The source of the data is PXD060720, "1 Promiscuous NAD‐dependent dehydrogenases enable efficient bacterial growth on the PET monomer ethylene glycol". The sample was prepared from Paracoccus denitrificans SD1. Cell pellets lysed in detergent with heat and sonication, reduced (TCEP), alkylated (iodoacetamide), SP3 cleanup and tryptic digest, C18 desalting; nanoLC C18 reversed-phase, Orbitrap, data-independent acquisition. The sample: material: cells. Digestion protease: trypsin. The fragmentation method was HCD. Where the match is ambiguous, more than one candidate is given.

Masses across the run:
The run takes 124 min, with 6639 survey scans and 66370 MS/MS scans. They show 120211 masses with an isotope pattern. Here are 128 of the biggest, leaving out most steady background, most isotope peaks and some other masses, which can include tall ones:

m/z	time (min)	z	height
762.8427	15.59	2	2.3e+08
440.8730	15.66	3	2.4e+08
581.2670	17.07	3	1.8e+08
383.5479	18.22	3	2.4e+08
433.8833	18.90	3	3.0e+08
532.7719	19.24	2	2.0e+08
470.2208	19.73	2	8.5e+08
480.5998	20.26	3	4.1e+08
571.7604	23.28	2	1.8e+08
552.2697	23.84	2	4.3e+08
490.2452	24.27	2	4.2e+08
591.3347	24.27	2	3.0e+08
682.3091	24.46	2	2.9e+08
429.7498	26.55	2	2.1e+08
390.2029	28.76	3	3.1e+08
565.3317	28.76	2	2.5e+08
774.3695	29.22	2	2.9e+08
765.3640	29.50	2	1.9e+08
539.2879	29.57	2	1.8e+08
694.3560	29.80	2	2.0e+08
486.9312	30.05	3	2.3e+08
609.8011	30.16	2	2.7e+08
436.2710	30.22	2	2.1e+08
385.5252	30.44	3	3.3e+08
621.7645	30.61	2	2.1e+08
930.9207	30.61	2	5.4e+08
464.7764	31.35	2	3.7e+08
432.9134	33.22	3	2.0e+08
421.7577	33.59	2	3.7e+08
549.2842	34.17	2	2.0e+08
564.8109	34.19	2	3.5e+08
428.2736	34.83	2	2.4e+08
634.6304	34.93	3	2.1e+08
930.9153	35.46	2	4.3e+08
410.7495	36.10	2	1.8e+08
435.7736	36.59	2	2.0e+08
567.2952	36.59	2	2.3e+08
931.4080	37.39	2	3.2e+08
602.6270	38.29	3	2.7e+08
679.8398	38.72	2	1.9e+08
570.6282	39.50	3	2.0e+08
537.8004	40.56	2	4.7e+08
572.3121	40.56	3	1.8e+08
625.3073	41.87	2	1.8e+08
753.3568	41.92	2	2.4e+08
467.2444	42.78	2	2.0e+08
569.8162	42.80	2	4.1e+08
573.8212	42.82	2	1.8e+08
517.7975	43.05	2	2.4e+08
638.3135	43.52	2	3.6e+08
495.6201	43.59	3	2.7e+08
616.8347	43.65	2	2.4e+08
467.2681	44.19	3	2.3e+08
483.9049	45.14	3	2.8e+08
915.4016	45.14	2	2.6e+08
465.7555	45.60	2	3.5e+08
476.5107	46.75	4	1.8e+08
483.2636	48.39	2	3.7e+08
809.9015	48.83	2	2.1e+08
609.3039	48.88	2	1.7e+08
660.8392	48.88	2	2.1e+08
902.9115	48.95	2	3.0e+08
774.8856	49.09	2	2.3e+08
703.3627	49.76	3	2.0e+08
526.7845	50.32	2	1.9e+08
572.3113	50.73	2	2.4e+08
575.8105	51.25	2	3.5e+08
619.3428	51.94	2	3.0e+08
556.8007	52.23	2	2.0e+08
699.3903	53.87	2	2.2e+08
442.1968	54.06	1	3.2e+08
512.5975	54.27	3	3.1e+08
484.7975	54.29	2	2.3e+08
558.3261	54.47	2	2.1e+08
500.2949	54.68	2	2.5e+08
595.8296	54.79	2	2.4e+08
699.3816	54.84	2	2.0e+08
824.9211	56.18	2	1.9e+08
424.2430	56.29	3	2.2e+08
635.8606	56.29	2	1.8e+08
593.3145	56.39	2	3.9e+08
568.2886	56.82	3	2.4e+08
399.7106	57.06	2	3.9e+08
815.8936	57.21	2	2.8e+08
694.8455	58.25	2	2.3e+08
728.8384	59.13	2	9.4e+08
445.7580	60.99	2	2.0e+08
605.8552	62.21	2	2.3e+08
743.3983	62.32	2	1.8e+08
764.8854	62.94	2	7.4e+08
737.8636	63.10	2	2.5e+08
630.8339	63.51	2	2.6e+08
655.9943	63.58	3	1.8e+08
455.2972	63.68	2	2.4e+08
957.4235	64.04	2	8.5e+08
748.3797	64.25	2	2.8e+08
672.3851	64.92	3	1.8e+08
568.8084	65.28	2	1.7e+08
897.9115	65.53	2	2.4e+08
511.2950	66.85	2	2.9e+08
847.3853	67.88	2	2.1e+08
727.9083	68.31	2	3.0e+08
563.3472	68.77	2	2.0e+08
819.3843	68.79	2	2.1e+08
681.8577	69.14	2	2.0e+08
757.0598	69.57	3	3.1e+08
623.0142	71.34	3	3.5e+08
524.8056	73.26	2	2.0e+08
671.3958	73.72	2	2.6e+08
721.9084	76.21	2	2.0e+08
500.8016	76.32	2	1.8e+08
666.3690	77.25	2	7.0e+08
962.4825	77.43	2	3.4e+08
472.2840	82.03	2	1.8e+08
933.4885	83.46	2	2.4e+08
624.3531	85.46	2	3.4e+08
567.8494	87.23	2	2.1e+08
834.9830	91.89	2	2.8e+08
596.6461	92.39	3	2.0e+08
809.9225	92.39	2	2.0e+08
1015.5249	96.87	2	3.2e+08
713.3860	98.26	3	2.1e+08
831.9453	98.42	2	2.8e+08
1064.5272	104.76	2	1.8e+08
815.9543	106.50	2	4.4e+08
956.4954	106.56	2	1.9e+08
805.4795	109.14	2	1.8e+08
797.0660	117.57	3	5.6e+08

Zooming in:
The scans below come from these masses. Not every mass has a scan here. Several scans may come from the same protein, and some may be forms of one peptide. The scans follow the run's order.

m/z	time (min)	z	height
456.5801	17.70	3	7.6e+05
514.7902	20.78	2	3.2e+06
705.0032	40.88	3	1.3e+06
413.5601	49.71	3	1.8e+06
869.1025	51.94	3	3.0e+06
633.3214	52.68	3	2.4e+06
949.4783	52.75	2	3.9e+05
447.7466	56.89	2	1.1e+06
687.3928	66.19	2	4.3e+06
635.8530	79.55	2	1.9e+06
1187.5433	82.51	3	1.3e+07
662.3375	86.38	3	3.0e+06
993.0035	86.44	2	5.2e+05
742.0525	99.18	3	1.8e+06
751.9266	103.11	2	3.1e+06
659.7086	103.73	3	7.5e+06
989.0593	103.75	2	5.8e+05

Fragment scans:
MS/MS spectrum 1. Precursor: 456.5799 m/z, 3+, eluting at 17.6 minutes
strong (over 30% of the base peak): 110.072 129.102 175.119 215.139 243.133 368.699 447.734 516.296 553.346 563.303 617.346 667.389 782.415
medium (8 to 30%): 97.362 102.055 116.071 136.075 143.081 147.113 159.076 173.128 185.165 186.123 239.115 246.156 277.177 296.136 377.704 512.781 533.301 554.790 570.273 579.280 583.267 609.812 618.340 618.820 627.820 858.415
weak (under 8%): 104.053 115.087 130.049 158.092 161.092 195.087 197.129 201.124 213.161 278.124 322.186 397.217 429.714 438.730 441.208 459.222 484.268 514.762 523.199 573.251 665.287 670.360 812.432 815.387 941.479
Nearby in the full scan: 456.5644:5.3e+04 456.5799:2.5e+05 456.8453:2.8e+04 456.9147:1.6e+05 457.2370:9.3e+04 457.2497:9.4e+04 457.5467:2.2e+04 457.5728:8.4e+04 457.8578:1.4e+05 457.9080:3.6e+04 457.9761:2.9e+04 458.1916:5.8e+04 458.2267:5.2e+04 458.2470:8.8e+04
Fragment assignments:
175.119,y(1) +R
246.156,y(2) +A
553.346,y(5) +PPI
277.177,y(5)²⁺
667.389,y(6) +N
782.415,y(7) +D
484.268,y(9)²⁺ +GK
512.781,y(10)²⁺ +G
563.303,y(11)²⁺ +T
627.820,y(12)²⁺ +E
243.133,b(2) +LE
815.387,b(8)
158.092,y(1)-NH3
554.790,y(11)-NH3²⁺
618.820,y(12)-H2O²⁺
215.139,a(2)
159.076,internal-TG
186.123,internal-GK
102.055,imm E
Best match: LETGGKDNPPIAR
Confidence: 0.99

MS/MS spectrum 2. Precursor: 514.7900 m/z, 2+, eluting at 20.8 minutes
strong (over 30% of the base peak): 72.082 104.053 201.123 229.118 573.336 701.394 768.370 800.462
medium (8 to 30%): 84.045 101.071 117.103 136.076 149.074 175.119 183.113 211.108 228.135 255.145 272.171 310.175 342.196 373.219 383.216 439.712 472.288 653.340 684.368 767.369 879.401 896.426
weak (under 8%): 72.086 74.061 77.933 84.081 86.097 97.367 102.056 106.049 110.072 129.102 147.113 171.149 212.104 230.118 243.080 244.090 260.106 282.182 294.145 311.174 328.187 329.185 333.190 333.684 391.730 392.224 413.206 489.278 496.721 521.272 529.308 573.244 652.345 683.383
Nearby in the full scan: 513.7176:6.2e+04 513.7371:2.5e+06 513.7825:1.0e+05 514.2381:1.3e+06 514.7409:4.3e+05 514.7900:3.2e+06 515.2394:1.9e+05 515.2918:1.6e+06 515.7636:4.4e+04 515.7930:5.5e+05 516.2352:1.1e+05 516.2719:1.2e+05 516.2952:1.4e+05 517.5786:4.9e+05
Fragment assignments:
175.119,y(1) +R
272.171,y(2) +P
373.219,y(3) +T
472.288,y(4) +V
573.336,y(5) +T
701.394,y(6) +Q
800.462,y(7) +V
229.118,b(2) +EV
328.187,b(3) +V
255.145,y(2)-NH3
228.135,y(4)-NH3²⁺
683.383,y(6)-H2O
684.368,y(6)-NH3
342.196,y(6)-H2O²⁺
391.730,y(7)-H2O²⁺
392.224,y(7)-NH3²⁺
211.108,b(2)-H2O
310.175,b(3)-H2O
102.056,a(1)
201.123,a(2)
72.082,imm V
74.061,imm T
84.045,imm E-H2O
101.071,imm Q
Best match: EVVQTVTPR
Confidence: 0.99

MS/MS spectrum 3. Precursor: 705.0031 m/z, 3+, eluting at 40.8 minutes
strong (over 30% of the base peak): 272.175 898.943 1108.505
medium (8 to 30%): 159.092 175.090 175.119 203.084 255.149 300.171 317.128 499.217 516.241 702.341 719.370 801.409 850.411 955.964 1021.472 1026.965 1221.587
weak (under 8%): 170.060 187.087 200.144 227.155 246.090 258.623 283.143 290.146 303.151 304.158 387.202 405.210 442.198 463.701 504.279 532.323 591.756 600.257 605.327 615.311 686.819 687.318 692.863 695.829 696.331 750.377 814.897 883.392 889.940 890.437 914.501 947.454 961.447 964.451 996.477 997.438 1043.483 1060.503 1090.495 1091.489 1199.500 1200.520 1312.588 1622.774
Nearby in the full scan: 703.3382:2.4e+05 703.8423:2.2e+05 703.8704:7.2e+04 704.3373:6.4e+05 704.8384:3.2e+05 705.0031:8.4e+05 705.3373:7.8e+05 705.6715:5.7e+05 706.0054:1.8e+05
Fragment assignments:
175.119,y(1) +R
290.146,y(2) +D
516.241,y(4) +PE
258.623,y(4)²⁺
615.311,y(5) +V
702.341,y(6) +S
801.409,y(7) +V
914.501,y(8) +I
692.863,y(12)²⁺
750.377,y(13)²⁺ +D
814.897,y(14)²⁺ +E
850.411,y(15)²⁺ +A
898.943,y(16)²⁺ +P
955.964,y(17)²⁺ +N
203.084,b(2) +AM
317.128,b(3) +N
1199.500,b(11)
600.257,b(11)²⁺
1312.588,b(12) +I
499.217,y(4)-NH3
889.940,y(16)-H2O²⁺
890.437,y(16)-NH3²⁺
947.454,y(17)-NH3²⁺
175.090,a(2)
246.090,internal-MN
Best match: AMNPAEDRENAIVSVPEDR
Confidence: 0.99
Likely co-fragmented peptide: WISGNMNTVTER/2 at m/z 704.34, with b(2) 300.171, b(3) 387.202, y(3) 405.210, y(4) 504.279, y(5) 605.327, y(6) 719.370, y(8) 964.451, y(9) 1021.472, y(10) 1108.505, y(11) 1221.587

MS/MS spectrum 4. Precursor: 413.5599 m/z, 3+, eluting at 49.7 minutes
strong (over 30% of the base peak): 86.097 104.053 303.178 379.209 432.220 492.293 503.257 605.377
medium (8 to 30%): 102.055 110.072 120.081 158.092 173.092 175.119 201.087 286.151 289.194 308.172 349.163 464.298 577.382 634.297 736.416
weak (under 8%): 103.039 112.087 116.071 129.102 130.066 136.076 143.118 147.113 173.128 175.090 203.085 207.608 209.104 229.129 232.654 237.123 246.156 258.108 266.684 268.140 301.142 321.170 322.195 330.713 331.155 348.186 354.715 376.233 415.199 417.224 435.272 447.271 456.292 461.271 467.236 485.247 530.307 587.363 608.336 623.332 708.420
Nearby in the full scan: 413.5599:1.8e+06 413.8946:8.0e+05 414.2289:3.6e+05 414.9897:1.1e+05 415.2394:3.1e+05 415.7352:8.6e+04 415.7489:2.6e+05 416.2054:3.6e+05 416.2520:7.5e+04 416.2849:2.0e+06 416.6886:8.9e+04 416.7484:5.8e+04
Fragment assignments:
175.119,y(1) +R
246.156,y(2) +A
303.178,y(3) +G
432.220,y(4) +E
503.257,y(5) +A
634.297,y(6) +M
308.172,b(3) +GIH
379.209,b(4) +A
492.293,b(5) +L
605.377,b(6) +L
736.416,b(7) +M
158.092,y(1)-NH3
229.129,y(2)-NH3
286.151,y(3)-NH3
207.608,y(4)-H2O²⁺
485.247,y(5)-H2O
587.363,b(6)-H2O
143.118,a(2)
464.298,a(5)
577.382,a(6)
708.420,a(7)
173.092,internal-AE-CO
175.090,internal-MA-CO
201.087,internal-AE
203.085,internal-MA
209.104,internal-HA
258.108,internal-AEG
435.272,internal-IHAL
86.097,imm L/I
102.055,imm E
104.053,imm M
110.072,imm H
112.087,imm R-NH3
Best match: GIHALLMAEGAR
Confidence: 0.99

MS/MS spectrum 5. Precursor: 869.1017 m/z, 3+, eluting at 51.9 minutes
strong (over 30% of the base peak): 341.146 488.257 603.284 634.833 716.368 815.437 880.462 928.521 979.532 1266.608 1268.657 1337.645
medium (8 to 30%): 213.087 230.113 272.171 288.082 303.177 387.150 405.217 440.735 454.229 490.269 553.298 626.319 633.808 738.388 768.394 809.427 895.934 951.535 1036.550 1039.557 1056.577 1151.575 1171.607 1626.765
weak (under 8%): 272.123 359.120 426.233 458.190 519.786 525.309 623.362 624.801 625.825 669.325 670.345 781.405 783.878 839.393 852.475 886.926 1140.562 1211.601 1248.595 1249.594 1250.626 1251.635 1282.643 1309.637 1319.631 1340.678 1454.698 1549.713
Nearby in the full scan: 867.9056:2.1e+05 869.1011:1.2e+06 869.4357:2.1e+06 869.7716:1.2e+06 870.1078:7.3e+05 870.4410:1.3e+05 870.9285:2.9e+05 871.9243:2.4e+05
Fragment assignments:
303.177,y(2) +QR
488.257,y(4) +GQ
603.284,y(5) +D
716.368,y(6) +L
815.437,y(7) +V
928.521,y(8) +L
1056.577,y(9) +Q
1171.607,y(10) +D
1268.657,y(11) +P
634.833,y(11)²⁺
670.345,y(12)²⁺ +A
1626.765,y(15) +GDD
623.362,b(6)
738.388,b(7) +D
809.427,b(8) +A
405.217,b(8)²⁺
880.462,b(9) +A
440.735,b(9)²⁺
979.532,b(10) +V
490.269,b(10)²⁺
1036.550,b(11) +G
1151.575,b(12) +D
1266.608,b(13) +D
633.808,b(13)²⁺
1337.645,b(14) +A
669.325,b(14)²⁺
1549.713,b(16) +PD
839.393,b(17)²⁺ +Q
895.934,b(18)²⁺ +L
1039.557,y(9)-NH3
519.786,y(9)-H2O²⁺
1251.635,y(11)-NH3
625.825,y(11)-H2O²⁺
626.319,y(11)-NH3²⁺
1248.595,b(13)-H2O
624.801,b(13)-H2O²⁺
1319.631,b(14)-H2O
886.926,b(18)-H2O²⁺
951.535,a(10)
213.087,internal-PD
272.123,internal-VGD
288.082,internal-GDD
341.146,internal-PDQ
359.120,internal-GDDA
387.150,internal-VGDD
454.229,internal-PDQL
553.298,internal-PDQLV
1249.594,b(13)-H2O M+1
Best match: RPIQGADAAVGDDAPDQLVLDGQQR
Confidence: 0.99

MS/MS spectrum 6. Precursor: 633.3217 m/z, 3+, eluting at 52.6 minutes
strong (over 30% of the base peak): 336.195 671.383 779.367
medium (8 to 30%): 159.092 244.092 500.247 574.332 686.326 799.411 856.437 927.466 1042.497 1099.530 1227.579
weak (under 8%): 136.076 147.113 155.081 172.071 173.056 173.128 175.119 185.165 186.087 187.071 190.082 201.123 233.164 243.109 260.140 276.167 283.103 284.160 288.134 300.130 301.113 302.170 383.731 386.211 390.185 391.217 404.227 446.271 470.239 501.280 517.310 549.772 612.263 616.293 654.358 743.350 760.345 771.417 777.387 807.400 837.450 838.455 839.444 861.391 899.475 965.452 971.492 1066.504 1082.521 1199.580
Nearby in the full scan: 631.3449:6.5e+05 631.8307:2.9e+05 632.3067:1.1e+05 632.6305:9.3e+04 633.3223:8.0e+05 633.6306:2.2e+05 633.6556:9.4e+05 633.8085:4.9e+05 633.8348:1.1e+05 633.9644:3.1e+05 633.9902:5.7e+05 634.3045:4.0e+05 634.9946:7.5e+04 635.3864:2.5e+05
Fragment assignments:
175.119,y(1) +R
276.167,y(2) +T
404.227,y(3) +Q
517.310,y(4) +L
574.332,y(5) +G
671.383,y(6) +P
336.195,y(6)²⁺
971.492,y(9) +DGQ
500.247,b(4)
686.326,b(5) +W
799.411,b(6) +L
856.437,b(7) +G
927.466,b(8) +A
1042.497,b(9) +D
1099.530,b(10) +G
1227.579,b(11) +Q
386.211,y(3)-H2O
654.358,y(6)-NH3
391.217,y(7)-H2O²⁺
838.455,y(8)-H2O
839.444,y(8)-NH3
1082.521,y(11)-NH3
771.417,a(6)
899.475,a(8)
1199.580,a(11)
155.081,internal-PG
173.056,internal-DG
186.087,internal-GQ
187.071,internal-AD
244.092,internal-GAD
301.113,internal-DGQ
159.092,imm W
Best match: LRDDWLGADGQPGLQTR
Confidence: 0.99

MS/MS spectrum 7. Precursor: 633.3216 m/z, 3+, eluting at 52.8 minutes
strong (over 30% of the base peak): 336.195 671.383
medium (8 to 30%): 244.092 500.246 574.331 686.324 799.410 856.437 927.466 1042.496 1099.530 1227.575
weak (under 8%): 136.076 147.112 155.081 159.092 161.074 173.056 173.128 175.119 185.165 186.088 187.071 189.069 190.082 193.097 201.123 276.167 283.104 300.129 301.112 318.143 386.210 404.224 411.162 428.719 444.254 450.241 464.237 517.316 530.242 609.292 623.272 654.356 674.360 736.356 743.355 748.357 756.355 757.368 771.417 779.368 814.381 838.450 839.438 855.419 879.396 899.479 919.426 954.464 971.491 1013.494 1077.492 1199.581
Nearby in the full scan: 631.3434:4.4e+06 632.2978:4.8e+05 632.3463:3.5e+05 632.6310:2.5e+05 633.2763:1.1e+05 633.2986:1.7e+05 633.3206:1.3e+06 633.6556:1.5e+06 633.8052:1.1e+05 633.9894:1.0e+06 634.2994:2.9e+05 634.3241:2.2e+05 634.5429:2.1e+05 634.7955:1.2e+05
The same precursor as scan 6 and at about the same time. Shared peaks include that scan's b(11), y(1), y(2), y(3), y(5), y(6), y(6)²⁺ and y(9).
Fragment assignments:
175.119,y(1) +R
276.167,y(2) +T
404.224,y(3) +Q
574.331,y(5) +GL
671.383,y(6) +P
336.195,y(6)²⁺
971.491,y(9) +DGQ
757.368,y(14)²⁺
500.246,b(4)
686.324,b(5) +W
799.410,b(6) +L
856.437,b(7) +G
428.719,b(7)²⁺
927.466,b(8) +A
464.237,b(8)²⁺
1042.496,b(9) +D
1227.575,b(11) +GQ
386.210,y(3)-H2O
654.356,y(6)-NH3
838.450,y(8)-H2O
839.438,y(8)-NH3
954.464,y(9)-NH3
771.417,a(6)
899.479,a(8)
1199.581,a(11)
155.081,internal-PG
173.056,internal-DG
186.088,internal-GQ
187.071,internal-AD
244.092,internal-GAD
301.112,internal-DGQ
159.092,imm W
Best match: LRDDWLGADGQPGLQTR
Confidence: 0.99

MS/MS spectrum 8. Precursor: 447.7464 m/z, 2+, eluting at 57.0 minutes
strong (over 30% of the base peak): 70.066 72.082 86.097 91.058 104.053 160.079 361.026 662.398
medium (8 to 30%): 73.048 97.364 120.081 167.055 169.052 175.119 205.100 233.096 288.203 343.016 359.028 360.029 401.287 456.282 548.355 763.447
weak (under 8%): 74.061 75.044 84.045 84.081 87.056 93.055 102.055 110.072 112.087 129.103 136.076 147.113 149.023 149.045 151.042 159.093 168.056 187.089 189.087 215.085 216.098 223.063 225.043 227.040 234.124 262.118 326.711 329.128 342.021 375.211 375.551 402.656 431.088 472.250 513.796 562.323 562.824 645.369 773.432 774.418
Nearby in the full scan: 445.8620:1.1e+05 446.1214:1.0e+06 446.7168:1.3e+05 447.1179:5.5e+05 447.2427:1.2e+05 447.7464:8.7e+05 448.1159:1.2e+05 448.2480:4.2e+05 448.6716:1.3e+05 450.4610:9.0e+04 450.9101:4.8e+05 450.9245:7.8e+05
Fragment assignments:
175.119,y(1) +R
288.203,y(2) +L
401.287,y(3) +L
548.355,y(4) +F
662.398,y(5) +N
763.447,y(6) +T
233.096,b(2) +MT
645.369,y(5)-NH3
215.085,b(2)-H2O
329.128,b(3)-H2O
205.100,a(2)
74.061,imm T
86.097,imm L/I
87.056,imm N
104.053,imm M
112.087,imm R-NH3
120.081,imm F
Best match: MTNFLLR
Confidence: 0.99

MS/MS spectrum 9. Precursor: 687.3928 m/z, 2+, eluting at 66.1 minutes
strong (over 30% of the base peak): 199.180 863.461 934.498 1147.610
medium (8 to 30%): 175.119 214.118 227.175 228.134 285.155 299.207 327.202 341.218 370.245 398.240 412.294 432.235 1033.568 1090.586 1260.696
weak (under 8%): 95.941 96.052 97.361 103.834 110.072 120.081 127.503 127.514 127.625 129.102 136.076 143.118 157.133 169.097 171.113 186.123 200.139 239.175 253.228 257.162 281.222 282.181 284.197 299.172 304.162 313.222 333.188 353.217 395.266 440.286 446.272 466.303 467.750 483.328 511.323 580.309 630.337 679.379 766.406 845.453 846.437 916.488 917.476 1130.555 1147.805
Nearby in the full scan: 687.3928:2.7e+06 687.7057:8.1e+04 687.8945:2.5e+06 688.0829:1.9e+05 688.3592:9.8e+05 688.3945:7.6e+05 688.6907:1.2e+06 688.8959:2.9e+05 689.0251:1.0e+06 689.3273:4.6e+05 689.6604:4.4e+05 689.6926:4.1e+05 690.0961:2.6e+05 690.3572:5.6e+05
Fragment assignments:
175.119,y(1) +R
304.162,y(2) +E
580.309,y(4) +YL
679.379,y(5) +V
766.406,y(6) +S
863.461,y(7) +P
432.235,y(7)²⁺
934.498,y(8) +A
467.750,y(8)²⁺
1033.568,y(9) +V
1090.586,y(10) +G
1147.610,y(11) +G
1260.696,y(12) +L
227.175,b(2) +IL
284.197,b(3) +G
341.218,b(4) +G
440.286,b(5) +V
511.323,b(6) +A
845.453,y(7)-H2O
846.437,y(7)-NH3
916.488,y(8)-H2O
917.476,y(8)-NH3
199.180,a(2)
313.222,a(4)
412.294,a(5)
483.328,a(6)
143.118,internal-LG-CO
169.097,internal-AP
171.113,internal-LG
214.118,internal-GGV
228.134,internal-LGG
285.155,internal-GGVA
327.202,internal-LGGV
136.076,imm Y
Best match: ILGGVAPSVYLER
Confidence: 0.99

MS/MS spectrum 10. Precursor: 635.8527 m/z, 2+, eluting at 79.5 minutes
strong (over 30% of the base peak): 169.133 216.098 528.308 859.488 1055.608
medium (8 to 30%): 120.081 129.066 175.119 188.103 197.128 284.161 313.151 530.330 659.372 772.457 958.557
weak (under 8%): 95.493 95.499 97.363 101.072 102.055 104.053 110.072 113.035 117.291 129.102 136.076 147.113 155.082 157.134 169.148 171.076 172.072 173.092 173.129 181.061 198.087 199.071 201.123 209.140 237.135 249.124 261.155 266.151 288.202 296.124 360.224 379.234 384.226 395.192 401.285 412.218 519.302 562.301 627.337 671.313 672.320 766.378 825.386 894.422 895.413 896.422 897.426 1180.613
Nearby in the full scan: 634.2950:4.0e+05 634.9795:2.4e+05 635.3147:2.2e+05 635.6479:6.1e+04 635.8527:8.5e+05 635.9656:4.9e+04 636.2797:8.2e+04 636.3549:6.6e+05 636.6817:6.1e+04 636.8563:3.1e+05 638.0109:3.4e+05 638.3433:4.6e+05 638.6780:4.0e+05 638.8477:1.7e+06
Fragment assignments:
175.119,y(1) +R
288.202,y(2) +L
401.285,y(3) +L
530.330,y(4) +E
659.372,y(5) +E
772.457,y(6) +L
859.488,y(7) +S
958.557,y(8) +V
1055.608,y(9) +P
528.308,y(9)²⁺
216.098,b(2) +TN
313.151,b(3) +P
412.218,b(4) +V
519.302,y(9)-H2O²⁺
198.087,b(2)-H2O
199.071,b(2)-NH3
296.124,b(3)-NH3
395.192,b(4)-NH3
188.103,a(2)
384.226,a(4)
627.337,p-NH3²⁺
169.133,internal-PV-CO
173.129,internal-SL-CO
197.128,internal-PV
201.123,internal-SL
266.151,internal-PVS-H2O
284.161,internal-PVS
102.055,imm E
Best match: TNPVSLEELLR
Confidence: 0.99
Likely co-fragmented peptide: HVTAFDPGAIEMAAMVGGK/3 at m/z 634.65, with y(1) 147.113, b(2) 237.135, y(3) 261.155, y(4) 360.224, y(6) 562.301, b(6) 671.313, b(8) 825.386, b(9) 896.422

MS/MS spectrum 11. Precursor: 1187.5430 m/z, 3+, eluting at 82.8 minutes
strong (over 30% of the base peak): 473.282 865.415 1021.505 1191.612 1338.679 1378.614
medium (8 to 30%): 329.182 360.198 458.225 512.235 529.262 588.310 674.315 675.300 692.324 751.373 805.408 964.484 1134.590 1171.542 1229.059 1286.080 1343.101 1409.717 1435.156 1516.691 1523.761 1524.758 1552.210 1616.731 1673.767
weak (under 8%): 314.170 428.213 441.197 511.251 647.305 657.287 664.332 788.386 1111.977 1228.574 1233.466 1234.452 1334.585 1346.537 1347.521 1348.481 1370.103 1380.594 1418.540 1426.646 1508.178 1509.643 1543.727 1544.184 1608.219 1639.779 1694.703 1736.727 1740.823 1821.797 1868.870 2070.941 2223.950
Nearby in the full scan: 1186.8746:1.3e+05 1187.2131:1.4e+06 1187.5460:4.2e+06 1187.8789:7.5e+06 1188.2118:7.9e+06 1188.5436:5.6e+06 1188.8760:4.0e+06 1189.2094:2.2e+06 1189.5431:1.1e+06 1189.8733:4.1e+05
Fragment assignments: -
Best match: no peptide assigned

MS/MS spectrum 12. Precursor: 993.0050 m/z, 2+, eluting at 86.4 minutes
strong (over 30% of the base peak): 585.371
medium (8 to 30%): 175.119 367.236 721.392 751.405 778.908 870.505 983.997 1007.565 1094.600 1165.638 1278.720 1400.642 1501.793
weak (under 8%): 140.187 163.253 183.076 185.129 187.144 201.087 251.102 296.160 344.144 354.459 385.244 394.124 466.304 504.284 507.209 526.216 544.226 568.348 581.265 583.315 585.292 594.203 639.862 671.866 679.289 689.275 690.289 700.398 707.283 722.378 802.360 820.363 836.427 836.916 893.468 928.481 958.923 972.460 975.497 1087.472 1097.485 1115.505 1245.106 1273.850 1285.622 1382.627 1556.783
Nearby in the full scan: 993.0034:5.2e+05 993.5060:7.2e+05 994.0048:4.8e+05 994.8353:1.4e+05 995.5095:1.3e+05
Fragment assignments:
175.119,y(1) +R
585.371,y(5)
700.398,y(6) +D
870.505,y(8) +GL
1007.565,y(9) +H
504.284,y(9)²⁺
1094.600,y(10) +S
1165.638,y(11) +A
583.315,y(11)²⁺
1278.720,y(12) +L
639.862,y(12)²⁺
721.392,y(13)²⁺ +Y
1556.783,y(14) +D
778.908,y(14)²⁺
836.427,y(15)²⁺ +D
928.481,y(17)²⁺ +AL
201.087,b(2) +EA
544.226,b(5) +LDD
707.283,b(6) +Y
820.363,b(7) +L
1115.505,b(10) +ASH
1285.622,b(12) +GL
1400.642,b(13) +D
568.348,y(5)-NH3
183.076,b(2)-H2O
296.160,b(3)-H2O
526.216,b(5)-H2O
689.275,b(6)-H2O
802.360,b(7)-H2O
1097.485,b(10)-H2O
1382.627,b(13)-H2O
679.289,a(6)
983.997,p-H2O²⁺
185.129,internal-AL
344.144,internal-LDD
394.124,internal-DDY
507.209,internal-LDDY
Best match: EALDDYLASHGLDPSLLR
Confidence: 0.99

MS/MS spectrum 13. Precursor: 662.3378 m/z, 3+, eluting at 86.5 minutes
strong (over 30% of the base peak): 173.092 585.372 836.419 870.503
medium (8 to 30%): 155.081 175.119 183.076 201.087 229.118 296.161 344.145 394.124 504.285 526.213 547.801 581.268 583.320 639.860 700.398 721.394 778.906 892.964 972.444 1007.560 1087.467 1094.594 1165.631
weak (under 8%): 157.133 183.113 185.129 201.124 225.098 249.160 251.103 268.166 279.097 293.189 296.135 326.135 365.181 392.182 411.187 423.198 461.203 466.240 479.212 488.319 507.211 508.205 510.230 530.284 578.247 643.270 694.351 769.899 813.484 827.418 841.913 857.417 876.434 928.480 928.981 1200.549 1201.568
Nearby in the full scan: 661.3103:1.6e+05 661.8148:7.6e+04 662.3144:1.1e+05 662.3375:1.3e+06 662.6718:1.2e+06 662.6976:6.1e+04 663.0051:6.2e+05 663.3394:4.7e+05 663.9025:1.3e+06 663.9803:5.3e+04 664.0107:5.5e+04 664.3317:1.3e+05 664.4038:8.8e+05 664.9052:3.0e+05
The same neutral mass as scan 12, at another charge and at about the same time. The peaks in common include that scan's y(10), y(11), y(11)²⁺, y(12)²⁺, y(13)²⁺, y(14)²⁺, y(15)²⁺ and y(17)²⁺.
Fragment assignments:
175.119,y(1) +R
488.319,y(4) +SLL
585.372,y(5) +P
293.189,y(5)²⁺
700.398,y(6) +D
813.484,y(7) +L
870.503,y(8) +G
1007.560,y(9) +H
504.285,y(9)²⁺
1094.594,y(10) +S
547.801,y(10)²⁺
1165.631,y(11) +A
583.320,y(11)²⁺
639.860,y(12)²⁺ +L
721.394,y(13)²⁺ +Y
778.906,y(14)²⁺ +D
836.419,y(15)²⁺ +D
892.964,y(16)²⁺ +L
928.480,y(17)²⁺ +A
201.087,b(2) +EA
769.899,y(14)-H2O²⁺
827.418,y(15)-H2O²⁺
183.076,b(2)-H2O
296.161,b(3)-H2O
411.187,b(4)-H2O
526.213,b(5)-H2O
173.092,a(2)
157.133,internal-AL-CO
183.113,internal-SL-H2O
185.129,internal-AL
201.124,internal-SL
225.098,internal-SH
229.118,internal-LD
251.103,internal-DY-CO
279.097,internal-DY
296.135,internal-ASH
344.145,internal-LDD
392.182,internal-DYL
394.124,internal-DDY
423.198,internal-HGLD
507.211,internal-LDDY
928.981,y(17)²⁺ M+1
Best match: EALDDYLASHGLDPSLLR
Confidence: 0.99

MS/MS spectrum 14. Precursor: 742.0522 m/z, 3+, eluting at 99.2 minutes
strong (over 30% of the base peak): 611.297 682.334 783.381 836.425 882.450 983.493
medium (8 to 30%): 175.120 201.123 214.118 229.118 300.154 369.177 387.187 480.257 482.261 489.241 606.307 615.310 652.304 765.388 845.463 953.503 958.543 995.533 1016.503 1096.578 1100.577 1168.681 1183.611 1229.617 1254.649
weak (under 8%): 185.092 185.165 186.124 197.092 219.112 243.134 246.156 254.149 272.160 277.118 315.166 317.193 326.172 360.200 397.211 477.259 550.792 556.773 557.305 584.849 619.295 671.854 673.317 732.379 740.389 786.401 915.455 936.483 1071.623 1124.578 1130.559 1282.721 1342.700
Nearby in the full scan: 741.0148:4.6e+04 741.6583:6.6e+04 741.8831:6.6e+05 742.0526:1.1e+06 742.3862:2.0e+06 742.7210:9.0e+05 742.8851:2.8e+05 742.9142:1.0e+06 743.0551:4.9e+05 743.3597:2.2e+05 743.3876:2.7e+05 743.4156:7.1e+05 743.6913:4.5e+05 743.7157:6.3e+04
Fragment assignments:
175.120,y(1) +R
246.156,y(2) +A
317.193,y(3) +A
480.257,y(4) +Y
611.297,y(5) +M
682.334,y(6) +A
783.381,y(7) +T
882.450,y(8) +V
995.533,y(9) +L
1124.578,y(10) +E
214.118,b(2) +VN
315.166,b(3) +T
557.305,b(6) +GGK
953.503,b(10)
477.259,b(10)²⁺
1100.577,b(11) +F
550.792,b(11)²⁺
1229.617,b(12) +E
615.310,b(12)²⁺
1342.700,b(13) +L
671.854,b(13)²⁺
197.092,b(2)-NH3
936.483,b(10)-NH3
606.307,b(12)-H2O²⁺
186.124,a(2)
201.123,internal-VT
219.112,internal-AF
243.134,internal-EL
254.149,internal-VTA-H2O
272.160,internal-VTA
277.118,internal-FE
326.172,internal-PLD
397.211,internal-PLDA
673.317,internal-PLDAFE
Best match: VNTGGKPLDAFELVTAMYAAR
Confidence: 0.98
Likely co-fragmented peptide: DIASLFALYEQGR/2 at m/z 741.88, with b(2) 229.118, b(3) 300.154, y(3) 360.200, b(4) 387.187, y(4) 489.241, y(5) 652.304, y(6) 765.388, y(7) 836.425, y(8) 983.493, y(9) 1096.578, y(10) 1183.611, y(11) 1254.649

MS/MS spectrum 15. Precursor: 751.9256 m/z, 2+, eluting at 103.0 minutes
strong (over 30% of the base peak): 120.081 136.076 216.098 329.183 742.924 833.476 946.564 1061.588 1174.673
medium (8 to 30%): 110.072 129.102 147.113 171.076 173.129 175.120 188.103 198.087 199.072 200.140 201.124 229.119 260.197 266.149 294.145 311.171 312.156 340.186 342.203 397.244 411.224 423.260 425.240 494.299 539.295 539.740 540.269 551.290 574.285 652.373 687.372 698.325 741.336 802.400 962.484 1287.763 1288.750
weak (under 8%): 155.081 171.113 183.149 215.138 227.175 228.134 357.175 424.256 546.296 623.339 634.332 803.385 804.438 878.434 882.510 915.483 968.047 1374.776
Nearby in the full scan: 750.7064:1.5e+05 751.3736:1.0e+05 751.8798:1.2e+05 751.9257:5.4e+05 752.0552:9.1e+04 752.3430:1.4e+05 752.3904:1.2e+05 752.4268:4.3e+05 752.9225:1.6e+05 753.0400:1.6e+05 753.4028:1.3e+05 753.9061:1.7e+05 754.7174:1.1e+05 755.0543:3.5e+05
Fragment assignments:
147.113,y(1) +K
260.197,y(2) +L
423.260,y(3) +Y
494.299,y(4) +A
623.339,y(5) +E
833.476,y(7) +PL
946.564,y(8) +L
1061.588,y(9) +D
1174.673,y(10) +L
1287.763,y(11) +L
1374.776,y(12) +S
216.098,b(2) +QS
329.183,b(3) +L
129.102,y(1)-H2O
198.087,b(2)-H2O
199.072,b(2)-NH3
311.171,b(3)-H2O
312.156,b(3)-NH3
424.256,b(4)-H2O
425.240,b(4)-NH3
540.269,b(5)-NH3
652.373,b(6)-H2O
188.103,a(2)
742.924,p-H2O²⁺
173.129,internal-SL-CO
201.124,internal-SL
227.175,internal-LL
229.119,internal-LD
340.186,internal-PLE
342.203,internal-LLD
411.224,internal-PLEA
574.285,internal-PLEAY
687.372,internal-PLEAYL
136.076,imm Y
Best match: QSLLDLPLEAYLK
Confidence: 0.99

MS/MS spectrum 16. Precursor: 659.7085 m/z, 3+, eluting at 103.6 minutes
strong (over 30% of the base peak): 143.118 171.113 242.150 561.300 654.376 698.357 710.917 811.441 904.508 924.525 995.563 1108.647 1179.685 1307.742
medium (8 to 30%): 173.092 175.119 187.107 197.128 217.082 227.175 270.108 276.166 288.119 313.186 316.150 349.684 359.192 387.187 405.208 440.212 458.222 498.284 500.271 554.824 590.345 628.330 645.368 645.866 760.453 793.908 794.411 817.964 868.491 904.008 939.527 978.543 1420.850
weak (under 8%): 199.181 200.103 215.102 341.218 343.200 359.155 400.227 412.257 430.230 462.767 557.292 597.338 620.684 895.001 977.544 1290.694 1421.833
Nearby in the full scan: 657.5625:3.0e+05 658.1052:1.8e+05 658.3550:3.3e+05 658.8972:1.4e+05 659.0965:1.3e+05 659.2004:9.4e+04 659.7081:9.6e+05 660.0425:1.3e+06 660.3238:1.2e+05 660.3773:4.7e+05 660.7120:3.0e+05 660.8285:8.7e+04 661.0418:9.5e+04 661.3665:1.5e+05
Fragment assignments:
175.119,y(1) +R
276.166,y(2) +T
405.208,y(3) +E
561.300,y(5) +GV
698.357,y(6) +H
349.684,y(6)²⁺
811.441,y(7) +L
924.525,y(8) +L
462.767,y(8)²⁺
995.563,y(9) +A
498.284,y(9)²⁺
1108.647,y(10) +I
554.824,y(10)²⁺
1179.685,y(11) +A
590.345,y(11)²⁺
1307.742,y(12) +Q
654.376,y(12)²⁺
710.917,y(13)²⁺ +L
760.453,y(14)²⁺ +V
817.964,y(15)²⁺ +D
868.491,y(16)²⁺ +T
904.008,y(17)²⁺ +A
939.527,y(18)²⁺ +A
171.113,b(2) +VA
242.150,b(3) +A
343.200,b(4) +T
458.222,b(5) +D
557.292,b(6) +V
794.411,y(7)-NH3
977.544,y(9)-H2O
978.543,y(9)-NH3
645.368,y(12)-H2O²⁺
645.866,y(12)-NH3²⁺
895.001,y(17)-H2O²⁺
440.212,b(5)-H2O
143.118,a(2)
430.230,a(5)
173.092,internal-AT
187.107,internal-DV-CO
199.181,internal-LL-CO
200.103,internal-QA
215.102,internal-DV
217.082,internal-TD
227.175,internal-LL
270.108,internal-ATD-H2O
288.119,internal-ATD
313.186,internal-LQA
316.150,internal-TDV
341.218,internal-VLQ
359.155,internal-AATD
387.187,internal-ATDV
412.257,internal-VLQA
904.508,y(17)²⁺ M+1
Best match: VAATDVLQAIALLHGVETR
Confidence: 0.99

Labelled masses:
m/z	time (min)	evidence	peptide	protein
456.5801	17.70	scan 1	LETGGKDNPPIAR	GmrSD restriction endonucleases N-terminal domain-containing protein (A1B284)
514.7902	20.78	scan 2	EVVQTVTPR	GmrSD restriction endonucleases N-terminal domain-containing protein (A1B284)
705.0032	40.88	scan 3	AMNPAEDRENAIVSVPEDR	GmrSD restriction endonucleases N-terminal domain-containing protein (A1B284)
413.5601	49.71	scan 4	GIHALLMAEGAR	GmrSD restriction endonucleases N-terminal domain-containing protein (A1B284)
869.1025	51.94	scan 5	RPIQGADAAVGDDAPDQLVLDGQQR	GmrSD restriction endonucleases N-terminal domain-containing protein (A1B284)
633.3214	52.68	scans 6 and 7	LRDDWLGADGQPGLQTR	GmrSD restriction endonucleases N-terminal domain-containing protein (A1B284)
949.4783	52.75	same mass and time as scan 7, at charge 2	LRDDWLGADGQPGLQTR	GmrSD restriction endonucleases N-terminal domain-containing protein (A1B284)
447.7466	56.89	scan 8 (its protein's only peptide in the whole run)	MTNFLLR	TRAP transporter small permease protein (A1AYG2) (rests on one peptide)
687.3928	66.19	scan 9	ILGGVAPSVYLER	GmrSD restriction endonucleases N-terminal domain-containing protein (A1B284)
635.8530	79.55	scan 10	TNPVSLEELLR	GmrSD restriction endonucleases N-terminal domain-containing protein (A1B284)
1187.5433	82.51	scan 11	unassigned	-
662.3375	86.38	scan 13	EALDDYLASHGLDPSLLR	GmrSD restriction endonucleases N-terminal domain-containing protein (A1B284)
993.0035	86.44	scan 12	EALDDYLASHGLDPSLLR	GmrSD restriction endonucleases N-terminal domain-containing protein (A1B284)
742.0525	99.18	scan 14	VNTGGKPLDAFELVTAMYAAR	GmrSD restriction endonucleases N-terminal domain-containing protein (A1B284)
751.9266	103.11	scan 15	QSLLDLPLEAYLK	GmrSD restriction endonucleases N-terminal domain-containing protein (A1B284)
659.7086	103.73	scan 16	VAATDVLQAIALLHGVETR	GmrSD restriction endonucleases N-terminal domain-containing protein (A1B284)
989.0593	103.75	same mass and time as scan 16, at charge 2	VAATDVLQAIALLHGVETR	GmrSD restriction endonucleases N-terminal domain-containing protein (A1B284)

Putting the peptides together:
- Scans 1, 2, 3, 4, 5, 6, 7, 9, 10, 12, 13, 14, 15 and 16: 12 peptides of GmrSD restriction endonucleases N-terminal domain-containing protein (Pden_1528, A1B284). These scans cover residues 9-19, 74-98, 110-118, 133-151, 244-264, 268-284, 302-320, 341-353, 473-484 and 539-582 of its 640 residues.